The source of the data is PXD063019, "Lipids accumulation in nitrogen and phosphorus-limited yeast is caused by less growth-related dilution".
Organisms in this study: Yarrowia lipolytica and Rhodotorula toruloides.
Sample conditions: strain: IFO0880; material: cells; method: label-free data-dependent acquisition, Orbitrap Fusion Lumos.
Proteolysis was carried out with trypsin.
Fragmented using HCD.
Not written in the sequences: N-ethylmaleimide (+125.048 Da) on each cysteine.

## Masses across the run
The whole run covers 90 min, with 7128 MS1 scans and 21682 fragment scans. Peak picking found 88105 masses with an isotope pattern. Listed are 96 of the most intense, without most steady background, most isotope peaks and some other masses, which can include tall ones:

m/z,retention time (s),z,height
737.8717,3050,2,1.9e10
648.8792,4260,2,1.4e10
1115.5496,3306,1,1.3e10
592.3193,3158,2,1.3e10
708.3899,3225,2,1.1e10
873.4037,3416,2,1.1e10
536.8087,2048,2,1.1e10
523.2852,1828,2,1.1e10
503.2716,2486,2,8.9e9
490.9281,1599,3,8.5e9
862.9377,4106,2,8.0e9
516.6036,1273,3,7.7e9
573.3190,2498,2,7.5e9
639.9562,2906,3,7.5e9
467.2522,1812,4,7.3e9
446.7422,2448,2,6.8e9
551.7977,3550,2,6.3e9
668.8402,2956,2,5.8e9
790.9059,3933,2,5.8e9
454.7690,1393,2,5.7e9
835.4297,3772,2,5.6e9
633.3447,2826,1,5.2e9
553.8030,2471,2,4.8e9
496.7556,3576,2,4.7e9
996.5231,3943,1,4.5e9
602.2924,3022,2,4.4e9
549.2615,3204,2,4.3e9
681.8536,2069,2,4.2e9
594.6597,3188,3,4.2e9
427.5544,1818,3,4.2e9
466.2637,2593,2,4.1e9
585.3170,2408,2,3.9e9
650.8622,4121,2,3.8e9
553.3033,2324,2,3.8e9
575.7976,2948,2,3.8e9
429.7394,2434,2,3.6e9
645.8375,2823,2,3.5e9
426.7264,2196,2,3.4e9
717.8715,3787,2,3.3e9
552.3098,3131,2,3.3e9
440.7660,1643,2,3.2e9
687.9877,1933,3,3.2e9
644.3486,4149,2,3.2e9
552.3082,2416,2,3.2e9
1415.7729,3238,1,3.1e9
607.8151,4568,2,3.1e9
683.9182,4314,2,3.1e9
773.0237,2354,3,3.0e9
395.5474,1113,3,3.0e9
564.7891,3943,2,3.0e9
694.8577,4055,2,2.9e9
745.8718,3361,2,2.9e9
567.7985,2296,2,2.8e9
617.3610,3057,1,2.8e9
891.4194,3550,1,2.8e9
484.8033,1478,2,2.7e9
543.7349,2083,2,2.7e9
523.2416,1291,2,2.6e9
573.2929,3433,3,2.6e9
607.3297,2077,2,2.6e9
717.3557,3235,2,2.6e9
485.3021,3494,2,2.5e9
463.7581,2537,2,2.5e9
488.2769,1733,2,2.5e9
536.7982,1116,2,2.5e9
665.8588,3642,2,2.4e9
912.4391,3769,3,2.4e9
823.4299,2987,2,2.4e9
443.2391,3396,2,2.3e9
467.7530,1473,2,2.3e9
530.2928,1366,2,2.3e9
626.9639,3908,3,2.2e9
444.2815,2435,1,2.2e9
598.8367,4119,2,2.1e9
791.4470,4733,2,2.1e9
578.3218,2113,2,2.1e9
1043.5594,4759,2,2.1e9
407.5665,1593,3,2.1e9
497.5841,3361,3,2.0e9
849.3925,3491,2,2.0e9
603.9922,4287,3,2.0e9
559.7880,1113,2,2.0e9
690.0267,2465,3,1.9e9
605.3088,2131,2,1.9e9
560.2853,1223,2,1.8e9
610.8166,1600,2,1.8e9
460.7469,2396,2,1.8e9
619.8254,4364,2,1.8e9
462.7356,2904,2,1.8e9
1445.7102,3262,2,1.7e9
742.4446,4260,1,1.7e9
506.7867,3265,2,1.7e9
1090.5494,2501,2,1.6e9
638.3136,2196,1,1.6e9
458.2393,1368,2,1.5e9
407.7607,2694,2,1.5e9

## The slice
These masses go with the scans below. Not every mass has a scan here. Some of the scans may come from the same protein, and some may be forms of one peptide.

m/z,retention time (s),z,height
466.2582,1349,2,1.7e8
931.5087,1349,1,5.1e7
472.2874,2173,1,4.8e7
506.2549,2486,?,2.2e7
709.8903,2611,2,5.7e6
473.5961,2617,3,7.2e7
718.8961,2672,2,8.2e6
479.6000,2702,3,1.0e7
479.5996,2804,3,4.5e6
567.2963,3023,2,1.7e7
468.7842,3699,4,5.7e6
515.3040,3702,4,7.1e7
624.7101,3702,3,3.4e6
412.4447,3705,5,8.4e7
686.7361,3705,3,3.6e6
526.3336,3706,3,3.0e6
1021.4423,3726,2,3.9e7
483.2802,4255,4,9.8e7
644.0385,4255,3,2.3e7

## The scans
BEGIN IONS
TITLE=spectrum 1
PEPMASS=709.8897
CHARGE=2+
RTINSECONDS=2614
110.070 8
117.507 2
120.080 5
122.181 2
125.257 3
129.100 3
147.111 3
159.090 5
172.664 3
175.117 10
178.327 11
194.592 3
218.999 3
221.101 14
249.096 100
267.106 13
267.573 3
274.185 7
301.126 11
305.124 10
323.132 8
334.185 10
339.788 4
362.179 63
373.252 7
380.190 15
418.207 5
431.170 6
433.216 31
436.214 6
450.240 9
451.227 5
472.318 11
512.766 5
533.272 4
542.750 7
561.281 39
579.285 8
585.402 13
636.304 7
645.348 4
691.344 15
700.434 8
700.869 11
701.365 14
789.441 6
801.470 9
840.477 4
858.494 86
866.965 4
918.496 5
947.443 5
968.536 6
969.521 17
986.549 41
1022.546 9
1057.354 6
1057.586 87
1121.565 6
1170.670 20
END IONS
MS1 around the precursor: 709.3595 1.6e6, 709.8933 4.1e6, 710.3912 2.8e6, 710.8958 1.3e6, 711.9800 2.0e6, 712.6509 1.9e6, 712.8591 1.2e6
Proposed peptide: (-18.01)-EHIAQGTDIVVVR - 0.75
Labelled peaks: 110.070 (Imm-H), 175.117 (y1), 221.101 (a2), 249.096 (b2), 274.185 (y2), 334.185 (a3), 362.179 (b3), 373.252 (y3), 433.216 (b4), 450.240 (internal-HIAQ), 472.318 (y4), 585.402 (y5), 700.434 (y6), 700.869 (parent-H2O++), 701.365 (parent-NH3++), 801.470 (y7), 840.477 (y8-H2O), 858.494 (y8), 947.443 (b9), 968.536 (y9-H2O), 969.521 (y9-NH3), 986.549 (y9), 1057.586 (y10), 1170.670 (y11)

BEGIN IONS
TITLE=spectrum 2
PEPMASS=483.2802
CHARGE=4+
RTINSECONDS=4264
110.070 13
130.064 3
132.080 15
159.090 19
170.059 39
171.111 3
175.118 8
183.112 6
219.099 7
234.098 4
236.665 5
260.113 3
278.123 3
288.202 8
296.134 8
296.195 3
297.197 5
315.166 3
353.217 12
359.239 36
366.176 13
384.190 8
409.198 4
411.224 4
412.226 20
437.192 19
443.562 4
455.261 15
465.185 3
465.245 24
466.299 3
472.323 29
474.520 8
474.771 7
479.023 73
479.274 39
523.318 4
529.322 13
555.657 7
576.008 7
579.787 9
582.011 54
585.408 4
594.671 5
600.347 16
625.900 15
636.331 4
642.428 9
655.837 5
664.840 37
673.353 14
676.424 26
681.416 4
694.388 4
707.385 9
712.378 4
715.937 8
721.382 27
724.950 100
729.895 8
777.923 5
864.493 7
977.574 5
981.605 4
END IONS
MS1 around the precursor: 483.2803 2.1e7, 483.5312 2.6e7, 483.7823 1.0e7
Proposed peptide: WGTHPTLRPEIGLLALR - 0.99
Labelled peaks: 110.070 (Imm-H), 159.090 (Imm-W), 171.111 (internal-IG), 175.118 (y1), 236.665 (y4++), 278.123 (internal-GTH-H2O), 288.202 (y2), 296.134 (internal-GTH), 359.239 (y3), 472.323 (y4), 479.023 (parent-NH3++++), 479.274 (parent-NH3++++ M+1), 529.322 (y14+++), 579.787 (b10-NH3++), 582.011 (y16+++), 585.408 (y5), 625.900 (y11++), 636.331 (b11-NH3++), 642.428 (y6), 664.840 (b12-NH3++), 673.353 (b12++), 676.424 (y12++), 694.388 (internal-PTLRPE), 715.937 (y13-H2O++), 721.382 (b13-NH3++), 724.950 (y13++), 729.895 (b13++), 777.923 (b14-NH3++), 981.605 (y9)

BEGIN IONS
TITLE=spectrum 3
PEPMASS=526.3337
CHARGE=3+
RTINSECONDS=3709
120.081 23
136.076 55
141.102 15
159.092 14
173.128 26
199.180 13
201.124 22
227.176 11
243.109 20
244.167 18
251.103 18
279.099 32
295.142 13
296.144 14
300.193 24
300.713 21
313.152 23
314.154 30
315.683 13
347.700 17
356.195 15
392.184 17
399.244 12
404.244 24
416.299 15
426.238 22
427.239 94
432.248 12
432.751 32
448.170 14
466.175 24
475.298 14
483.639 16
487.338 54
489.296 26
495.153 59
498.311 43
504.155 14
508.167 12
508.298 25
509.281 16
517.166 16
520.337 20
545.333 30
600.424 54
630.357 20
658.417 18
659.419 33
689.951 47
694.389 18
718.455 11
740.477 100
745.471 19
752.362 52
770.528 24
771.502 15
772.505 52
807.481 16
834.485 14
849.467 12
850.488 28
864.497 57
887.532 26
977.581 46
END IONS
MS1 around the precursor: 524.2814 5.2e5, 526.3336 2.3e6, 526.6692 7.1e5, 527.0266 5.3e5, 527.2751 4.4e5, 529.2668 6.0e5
Proposed peptide: PTLRPEIGLLALRK - 0.99
Labelled peaks: 300.713 (y5++), 347.700 (b6++), 404.244 (b7++), 416.299 (y3), 432.751 (b8++), 487.338 (y4), 489.296 (b9++), 498.311 (y9-NH3++), 520.337 (parent-H2O+++), 600.424 (y5), 689.951 (y12++), 694.389 (b6), 740.477 (y13++), 770.528 (y7), 807.481 (b7), 864.497 (b8), 977.581 (b9)

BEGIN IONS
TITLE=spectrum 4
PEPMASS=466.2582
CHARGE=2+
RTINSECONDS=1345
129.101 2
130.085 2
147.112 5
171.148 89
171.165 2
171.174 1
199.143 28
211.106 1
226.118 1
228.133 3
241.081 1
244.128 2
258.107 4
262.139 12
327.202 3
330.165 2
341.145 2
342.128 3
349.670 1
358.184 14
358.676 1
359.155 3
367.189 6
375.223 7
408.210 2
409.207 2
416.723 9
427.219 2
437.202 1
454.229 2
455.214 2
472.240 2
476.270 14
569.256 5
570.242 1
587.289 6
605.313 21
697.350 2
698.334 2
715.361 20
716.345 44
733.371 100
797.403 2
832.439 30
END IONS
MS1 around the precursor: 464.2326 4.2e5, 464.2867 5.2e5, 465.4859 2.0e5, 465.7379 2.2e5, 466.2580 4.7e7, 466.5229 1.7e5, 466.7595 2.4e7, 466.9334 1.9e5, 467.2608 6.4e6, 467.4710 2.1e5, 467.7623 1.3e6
Proposed peptide: VVQETLDK - 0.99
Labelled peaks: 129.101 (y1-H2O), 130.085 (y1-NH3), 147.112 (y1), 171.148 (a2), 199.143 (b2), 228.133 (internal-VQ), 244.128 (y2-H2O), 258.107 (internal-QE), 262.139 (y2), 327.202 (b3), 330.165 (internal-TLD), 341.145 (internal-QET-H2O), 358.184 (y6-H2O++), 358.676 (y6-NH3++), 359.155 (internal-QET), 367.189 (y6++), 375.223 (y3), 408.210 (y7-NH3++), 416.723 (y7++), 472.240 (internal-QETL), 476.270 (y4), 605.313 (y5), 715.361 (y6-H2O), 716.345 (y6-NH3), 733.371 (y6), 832.439 (y7)

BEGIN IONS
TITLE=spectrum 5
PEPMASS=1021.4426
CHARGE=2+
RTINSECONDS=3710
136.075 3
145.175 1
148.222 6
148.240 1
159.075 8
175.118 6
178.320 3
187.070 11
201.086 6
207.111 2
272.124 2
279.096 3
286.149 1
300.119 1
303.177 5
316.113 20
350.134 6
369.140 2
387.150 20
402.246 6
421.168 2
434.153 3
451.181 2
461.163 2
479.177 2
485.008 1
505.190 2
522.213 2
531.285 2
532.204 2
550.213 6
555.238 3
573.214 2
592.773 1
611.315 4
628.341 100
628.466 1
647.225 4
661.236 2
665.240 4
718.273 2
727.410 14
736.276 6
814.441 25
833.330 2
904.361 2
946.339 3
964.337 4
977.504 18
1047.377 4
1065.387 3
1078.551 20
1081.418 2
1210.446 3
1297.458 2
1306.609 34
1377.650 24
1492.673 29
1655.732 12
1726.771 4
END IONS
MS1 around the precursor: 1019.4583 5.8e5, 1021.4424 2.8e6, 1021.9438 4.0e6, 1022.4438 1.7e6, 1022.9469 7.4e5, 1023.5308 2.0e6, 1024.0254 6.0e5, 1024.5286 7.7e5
Proposed peptide: DAEAYDACTYSVPEVQR - 0.99
Labelled peaks: 136.075 (Imm-Y), 159.075 (a2), 175.118 (y1), 187.070 (b2), 201.086 (internal-AE), 272.124 (internal-AEA), 279.096 (internal-YD), 286.149 (y2-NH3), 303.177 (y2), 316.113 (b3), 350.134 (internal-AYD), 369.140 (b4-H2O), 387.150 (b4), 402.246 (y3), 421.168 (internal-AYDA), 479.177 (internal-EAYD), 531.285 (y4), 532.204 (b5-H2O), 550.213 (b5), 611.315 (y5-NH3), 628.341 (y5), 647.225 (b6-H2O), 665.240 (b6), 718.273 (b7-H2O), 727.410 (y6), 736.276 (b7), 814.441 (y7), 964.337 (b8), 977.504 (y8), 1047.377 (b9-H2O), 1065.387 (b9), 1078.551 (y9), 1297.458 (b11-H2O), 1306.609 (y10), 1377.650 (y11), 1492.673 (y12), 1655.732 (y13), 1726.771 (y14)

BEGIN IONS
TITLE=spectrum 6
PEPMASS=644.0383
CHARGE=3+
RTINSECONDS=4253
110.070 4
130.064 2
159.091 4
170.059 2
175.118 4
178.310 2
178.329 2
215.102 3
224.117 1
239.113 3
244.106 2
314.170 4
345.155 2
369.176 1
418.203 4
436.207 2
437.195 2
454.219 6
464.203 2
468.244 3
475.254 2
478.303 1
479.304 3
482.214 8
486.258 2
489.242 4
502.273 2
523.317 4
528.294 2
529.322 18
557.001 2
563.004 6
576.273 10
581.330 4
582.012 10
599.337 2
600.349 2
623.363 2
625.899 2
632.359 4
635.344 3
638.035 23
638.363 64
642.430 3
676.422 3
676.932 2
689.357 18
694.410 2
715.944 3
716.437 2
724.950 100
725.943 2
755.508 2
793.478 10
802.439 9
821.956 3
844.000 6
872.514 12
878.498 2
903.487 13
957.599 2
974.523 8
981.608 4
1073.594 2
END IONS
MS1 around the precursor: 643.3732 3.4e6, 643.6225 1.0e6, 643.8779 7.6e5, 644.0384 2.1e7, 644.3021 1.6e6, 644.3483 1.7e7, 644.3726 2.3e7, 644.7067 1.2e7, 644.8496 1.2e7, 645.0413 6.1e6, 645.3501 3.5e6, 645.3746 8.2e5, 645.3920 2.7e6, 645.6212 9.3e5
Same neutral mass as scan 2, in a different charge state and at about the same time. Recurring here: scan 2's y1, y6, y9, y11++, y12++, y13++, y14+++ and y16+++.
Proposed peptide: WGTHPTLRPEIGLLALR - 0.99
Labelled peaks: 110.070 (Imm-H), 159.091 (Imm-W), 175.118 (y1), 239.113 (internal-TH), 244.106 (b2), 345.155 (b3), 454.219 (a4), 464.203 (b4-H2O), 475.254 (b8++), 482.214 (b4), 529.322 (y14+++), 563.004 (y15+++), 582.012 (y16+++), 625.899 (y11++), 638.035 (parent-H2O+++), 638.363 (parent-NH3+++), 642.430 (y6), 676.422 (y12++), 715.944 (y13-H2O++), 716.437 (y13-NH3++), 724.950 (y13++), 755.508 (y7), 793.478 (y14++), 821.956 (b15++), 844.000 (y15++), 872.514 (y16++), 878.498 (b16++), 981.608 (y9)

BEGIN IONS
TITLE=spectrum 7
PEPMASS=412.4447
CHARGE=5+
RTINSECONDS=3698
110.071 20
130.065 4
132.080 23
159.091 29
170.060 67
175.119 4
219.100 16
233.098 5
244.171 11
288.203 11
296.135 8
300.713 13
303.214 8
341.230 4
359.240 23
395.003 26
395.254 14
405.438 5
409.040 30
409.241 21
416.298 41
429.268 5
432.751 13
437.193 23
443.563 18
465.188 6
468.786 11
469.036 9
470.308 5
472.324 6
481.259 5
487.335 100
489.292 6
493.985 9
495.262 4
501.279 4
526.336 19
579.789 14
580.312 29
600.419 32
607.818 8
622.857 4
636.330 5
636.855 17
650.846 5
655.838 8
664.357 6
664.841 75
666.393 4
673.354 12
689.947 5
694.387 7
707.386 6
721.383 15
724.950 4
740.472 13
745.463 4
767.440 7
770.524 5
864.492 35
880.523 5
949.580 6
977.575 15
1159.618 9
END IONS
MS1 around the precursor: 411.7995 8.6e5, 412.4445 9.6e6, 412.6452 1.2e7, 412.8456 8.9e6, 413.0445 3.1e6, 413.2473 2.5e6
Relative to scan 6, this peptide measures about 128.09 Da heavier. Moved by the same mass, divided by the ion's charge: that scan's y1 to 303.214 (y2 here), y6 to 770.524 (y7 here), y11++ to 689.947 (y12++ here), y12++ to 740.472 (y13++ here).
Proposed peptide: WGTHPTLRPEIGLLALRK - 0.99
Labelled peaks: 110.071 (Imm-H), 159.091 (Imm-W), 244.171 (y4++), 296.135 (internal-GTH), 300.713 (y5++), 303.214 (y2), 341.230 (internal-ALR), 409.040 (parent-NH3^5), 409.241 (parent-NH3^5 M+1), 416.298 (y3), 470.308 (y4-NH3), 487.335 (y4), 493.985 (y13+++), 526.336 (y14+++), 579.789 (b10-NH3++), 600.419 (y5), 636.330 (b11-NH3++), 664.841 (b12-NH3++), 673.354 (b12++), 689.947 (y12++), 694.387 (internal-PTLRPE), 721.383 (b13-NH3++), 740.472 (y13++), 770.524 (y7)

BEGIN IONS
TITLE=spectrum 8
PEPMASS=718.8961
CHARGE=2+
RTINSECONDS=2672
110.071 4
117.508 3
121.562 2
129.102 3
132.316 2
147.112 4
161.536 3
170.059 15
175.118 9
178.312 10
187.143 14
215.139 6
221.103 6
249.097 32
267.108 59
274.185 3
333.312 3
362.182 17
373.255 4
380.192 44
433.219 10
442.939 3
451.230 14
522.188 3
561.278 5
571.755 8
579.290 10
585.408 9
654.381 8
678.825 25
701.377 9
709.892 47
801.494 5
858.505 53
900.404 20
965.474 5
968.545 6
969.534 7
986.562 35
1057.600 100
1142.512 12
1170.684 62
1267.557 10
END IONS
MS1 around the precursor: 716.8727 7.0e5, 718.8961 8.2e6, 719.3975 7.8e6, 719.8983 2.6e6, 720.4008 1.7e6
Proposed peptide: EHIAQGTDIVVVR - 0.99
Labelled peaks: 110.071 (Imm-H), 175.118 (y1), 249.097 (b2-H2O), 267.108 (b2), 274.185 (y2), 362.182 (b3-H2O), 373.255 (y3), 380.192 (b3), 433.219 (b4-H2O), 451.230 (b4), 561.278 (b5-H2O), 579.290 (b5), 585.408 (y5), 654.381 (y12++), 709.892 (parent-H2O++), 858.505 (y8), 965.474 (b9), 968.545 (y9-H2O), 969.534 (y9-NH3), 986.562 (y9), 1057.600 (y10), 1170.684 (y11)

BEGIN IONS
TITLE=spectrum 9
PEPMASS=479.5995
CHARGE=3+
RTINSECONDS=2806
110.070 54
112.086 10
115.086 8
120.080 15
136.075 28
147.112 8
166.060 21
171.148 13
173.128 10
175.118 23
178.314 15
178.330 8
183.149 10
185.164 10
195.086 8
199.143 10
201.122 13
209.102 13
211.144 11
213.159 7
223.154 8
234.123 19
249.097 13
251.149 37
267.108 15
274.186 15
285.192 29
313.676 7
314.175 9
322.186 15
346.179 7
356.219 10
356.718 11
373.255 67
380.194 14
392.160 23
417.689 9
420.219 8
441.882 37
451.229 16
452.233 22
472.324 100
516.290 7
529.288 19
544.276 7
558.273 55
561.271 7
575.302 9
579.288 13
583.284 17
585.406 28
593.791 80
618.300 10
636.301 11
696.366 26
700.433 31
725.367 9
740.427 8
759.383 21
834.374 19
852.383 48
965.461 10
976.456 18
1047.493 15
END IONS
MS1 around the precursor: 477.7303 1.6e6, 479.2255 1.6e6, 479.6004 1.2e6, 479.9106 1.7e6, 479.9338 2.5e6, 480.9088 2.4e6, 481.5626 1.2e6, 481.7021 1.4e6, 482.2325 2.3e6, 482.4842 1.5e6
The same neutral mass as scan 8, in a different charge state, but 2 min later. The peaks in common include scan 8's b3, b4, b5, b9, y1, y2, y3 and y5.
Proposed peptide: EHIAQGTDIVVVR - 0.99
Labelled peaks: 110.070 (Imm-H), 112.086 (Imm-R-NH3), 171.148 (internal-VV-CO), 175.118 (y1), 185.164 (internal-IV-CO), 199.143 (internal-VV), 213.159 (internal-IV), 223.154 (internal-HI-CO), 249.097 (b2-H2O), 251.149 (internal-HI), 267.108 (b2), 274.186 (y2), 322.186 (internal-HIA), 373.255 (y3), 380.194 (b3), 417.689 (b8-H2O++), 451.229 (b4), 472.324 (y4), 561.271 (b5-H2O), 579.288 (b5), 585.406 (y5), 618.300 (b6-H2O), 636.301 (b6), 700.433 (y6), 834.374 (b8-H2O), 852.383 (b8), 965.461 (b9)

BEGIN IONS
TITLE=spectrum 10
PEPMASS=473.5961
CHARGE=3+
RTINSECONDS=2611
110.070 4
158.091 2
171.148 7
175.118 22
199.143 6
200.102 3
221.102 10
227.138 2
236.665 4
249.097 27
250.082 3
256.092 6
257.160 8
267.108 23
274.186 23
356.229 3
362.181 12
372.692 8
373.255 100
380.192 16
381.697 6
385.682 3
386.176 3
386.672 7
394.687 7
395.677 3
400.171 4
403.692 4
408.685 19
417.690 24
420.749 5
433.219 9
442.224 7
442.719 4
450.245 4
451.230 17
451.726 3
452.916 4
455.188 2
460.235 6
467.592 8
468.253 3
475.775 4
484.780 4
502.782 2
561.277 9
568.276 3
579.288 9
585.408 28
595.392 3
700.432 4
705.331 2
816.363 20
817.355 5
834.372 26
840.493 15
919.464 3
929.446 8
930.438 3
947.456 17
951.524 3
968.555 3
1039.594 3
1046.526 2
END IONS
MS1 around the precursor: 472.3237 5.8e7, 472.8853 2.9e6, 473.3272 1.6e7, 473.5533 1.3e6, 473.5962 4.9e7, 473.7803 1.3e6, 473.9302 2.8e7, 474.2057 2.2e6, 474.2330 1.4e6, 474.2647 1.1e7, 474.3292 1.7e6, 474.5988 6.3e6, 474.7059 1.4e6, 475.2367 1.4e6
Relative to scan 9, the neutral mass is about 18.01 Da lighter. Shared peaks include scan 9's b3, b4, b5, y1, y2, y3, y5 and y6. Shifted by that mass: that scan's b8 to 834.372, b9 to 947.456.
Proposed peptide: EHIAQGT(-18.01)DIVVVR - 0.80; EHIAQGTD(-18.01)IVVVR - 0.05
The site of the modification is ambiguous.
Labelled peaks, assuming the first: 110.070 (Imm-H), 158.091 (y1-NH3), 171.148 (internal-VV-CO), 175.118 (y1), 199.143 (internal-VV), 200.102 (internal-AQ), 236.665 (y4++), 249.097 (b2-H2O), 256.092 (internal-GT(-18.01)D), 257.160 (y2-NH3), 267.108 (b2), 274.186 (y2), 356.229 (y3-NH3), 362.181 (b3-H2O), 373.255 (y3), 380.192 (b3), 408.685 (b8-H2O++), 417.690 (b8++), 420.749 (y8++), 433.219 (b4-H2O), 450.245 (internal-HIAQ), 451.230 (b4), 467.592 (parent-H2O+++), 475.775 (y9-H2O++), 484.780 (y9++), 561.277 (b5-H2O), 579.288 (b5), 585.408 (y5), 700.432 (y6), 816.363 (b8-H2O), 817.355 (b8-NH3), 834.372 (b8), 840.493 (y8), 919.464 (a9), 929.446 (b9-H2O), 930.438 (b9-NH3), 947.456 (b9), 951.524 (y9-NH3), 968.555 (y9), 1039.594 (y10), 1046.526 (b10)

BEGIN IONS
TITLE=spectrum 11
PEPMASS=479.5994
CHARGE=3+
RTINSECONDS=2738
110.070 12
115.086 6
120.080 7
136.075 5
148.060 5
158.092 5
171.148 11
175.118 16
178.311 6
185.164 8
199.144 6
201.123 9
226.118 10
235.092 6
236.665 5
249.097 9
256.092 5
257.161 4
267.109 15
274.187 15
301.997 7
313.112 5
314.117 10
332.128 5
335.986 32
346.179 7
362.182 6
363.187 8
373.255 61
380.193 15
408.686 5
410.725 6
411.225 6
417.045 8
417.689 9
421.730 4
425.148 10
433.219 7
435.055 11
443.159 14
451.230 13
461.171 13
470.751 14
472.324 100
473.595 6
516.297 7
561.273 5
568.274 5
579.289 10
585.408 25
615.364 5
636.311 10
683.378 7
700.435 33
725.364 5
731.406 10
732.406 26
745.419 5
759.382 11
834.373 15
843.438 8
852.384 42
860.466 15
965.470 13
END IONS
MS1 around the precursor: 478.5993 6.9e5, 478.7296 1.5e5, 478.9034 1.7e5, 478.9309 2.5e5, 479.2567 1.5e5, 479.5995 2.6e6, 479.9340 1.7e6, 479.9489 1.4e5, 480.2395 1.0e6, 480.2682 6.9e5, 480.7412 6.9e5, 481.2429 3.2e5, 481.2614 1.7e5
Same precursor as scan 9. Recurring here: scan 9's b8, b9, y1, y2, y3, y4, y5 and y6.
Proposed peptide: EHIAQGTDIVVVR - 0.99
Labelled peaks: 110.070 (Imm-H), 158.092 (y1-NH3), 171.148 (internal-VV-CO), 175.118 (y1), 199.144 (internal-VV), 226.118 (b4++), 236.665 (y4++), 249.097 (b2-H2O), 257.161 (y2-NH3), 267.109 (b2), 274.187 (y2), 362.182 (b3-H2O), 373.255 (y3), 380.193 (b3), 417.689 (b8-H2O++), 433.219 (b4-H2O), 451.230 (b4), 472.324 (y4), 473.595 (parent-H2O+++), 561.273 (b5-H2O), 579.289 (b5), 585.408 (y5), 636.311 (b6), 700.435 (y6), 834.373 (b8-H2O), 852.384 (b8), 965.470 (b9)

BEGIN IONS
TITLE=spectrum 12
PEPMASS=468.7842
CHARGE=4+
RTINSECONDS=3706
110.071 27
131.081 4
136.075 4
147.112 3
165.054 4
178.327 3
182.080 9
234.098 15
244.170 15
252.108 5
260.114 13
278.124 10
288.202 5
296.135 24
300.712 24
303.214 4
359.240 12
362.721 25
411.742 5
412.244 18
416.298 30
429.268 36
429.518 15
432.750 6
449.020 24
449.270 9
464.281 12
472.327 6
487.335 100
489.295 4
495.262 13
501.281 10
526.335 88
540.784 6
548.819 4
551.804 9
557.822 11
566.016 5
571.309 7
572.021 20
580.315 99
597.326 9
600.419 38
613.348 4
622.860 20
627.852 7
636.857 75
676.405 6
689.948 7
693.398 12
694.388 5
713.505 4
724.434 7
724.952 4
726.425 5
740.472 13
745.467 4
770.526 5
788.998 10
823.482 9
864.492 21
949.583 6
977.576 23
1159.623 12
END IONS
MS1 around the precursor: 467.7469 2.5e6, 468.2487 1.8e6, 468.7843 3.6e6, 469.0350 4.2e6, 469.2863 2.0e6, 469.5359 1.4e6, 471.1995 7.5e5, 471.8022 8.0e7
Compared with scan 7, the neutral mass is about 186.08 Da lighter. Recurring here: that scan's y4, y4++, y5, y5++, y7, y12++, y13++ and y14+++. Shifted by that mass, divided by the ion's charge: scan 7's b12++ to 580.315 (b11++ here).
Proposed peptide: GTHPTLRPEIGLLALRK - 0.99
Labelled peaks: 110.071 (Imm-H), 131.081 (a2), 147.112 (y1), 244.170 (y4++), 278.124 (b3-H2O), 296.135 (b3), 300.712 (y5++), 303.214 (y2), 416.298 (y3), 429.268 (y15++++), 429.518 (y15++++ M+1), 464.281 (parent-H2O++++), 487.335 (y4), 495.262 (b9++), 526.335 (y14+++), 551.804 (b10++), 571.309 (b11-H2O++), 572.021 (y15+++), 580.315 (b11++), 600.419 (y5), 627.852 (b12-H2O++), 636.857 (b12++), 689.948 (y12++), 693.398 (b13++), 694.388 (internal-PTLRPE), 713.505 (y6), 740.472 (y13++), 770.526 (y7), 788.998 (y14++), 1159.623 (b11)

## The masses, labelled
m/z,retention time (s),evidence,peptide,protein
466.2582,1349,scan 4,VVQETLDK,3-isopropylmalate dehydrogenase (A0A0K3CAD4)
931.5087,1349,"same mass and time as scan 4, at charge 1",VVQETLDK,3-isopropylmalate dehydrogenase (A0A0K3CAD4)
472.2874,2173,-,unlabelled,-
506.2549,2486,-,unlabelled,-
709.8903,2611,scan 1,(-18.01)-EHIAQGTDIVVVR (uncertain),"3-isopropylmalate dehydrogenase (A0A0K3CAD4), if the peptide is right"
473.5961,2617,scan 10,EHIAQGT(-18.01)DIVVVR (site uncertain),3-isopropylmalate dehydrogenase (A0A0K3CAD4)
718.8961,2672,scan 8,EHIAQGTDIVVVR,3-isopropylmalate dehydrogenase (A0A0K3CAD4)
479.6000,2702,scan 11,EHIAQGTDIVVVR,3-isopropylmalate dehydrogenase (A0A0K3CAD4)
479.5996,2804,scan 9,EHIAQGTDIVVVR,3-isopropylmalate dehydrogenase (A0A0K3CAD4)
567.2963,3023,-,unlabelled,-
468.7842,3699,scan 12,GTHPTLRPEIGLLALRK,3-isopropylmalate dehydrogenase (A0A0K3CAD4)
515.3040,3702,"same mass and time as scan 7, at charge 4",WGTHPTLRPEIGLLALRK,3-isopropylmalate dehydrogenase (A0A0K3CAD4)
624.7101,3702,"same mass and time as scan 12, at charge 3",GTHPTLRPEIGLLALRK,3-isopropylmalate dehydrogenase (A0A0K3CAD4)
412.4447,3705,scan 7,WGTHPTLRPEIGLLALRK,3-isopropylmalate dehydrogenase (A0A0K3CAD4)
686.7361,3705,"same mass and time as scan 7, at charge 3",WGTHPTLRPEIGLLALRK,3-isopropylmalate dehydrogenase (A0A0K3CAD4)
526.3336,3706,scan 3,PTLRPEIGLLALRK,3-isopropylmalate dehydrogenase (A0A0K3CAD4)
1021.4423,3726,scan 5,DAEAYDACTYSVPEVQR,3-isopropylmalate dehydrogenase (A0A0K3CAD4)
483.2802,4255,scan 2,WGTHPTLRPEIGLLALR,3-isopropylmalate dehydrogenase (A0A0K3CAD4)
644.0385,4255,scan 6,WGTHPTLRPEIGLLALR,3-isopropylmalate dehydrogenase (A0A0K3CAD4)

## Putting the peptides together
- Scans 2, 3, 4, 5, 6, 7, 8, 9, 10, 11 and 12: 7 peptides of 3-isopropylmalate dehydrogenase (FGENESH: predicted gene_5.120, A0A0K3CAD4). These scans cover residues 79-96, 122-134, 157-173 and 209-216 of its 378 residues. Scan 1 may belong here too.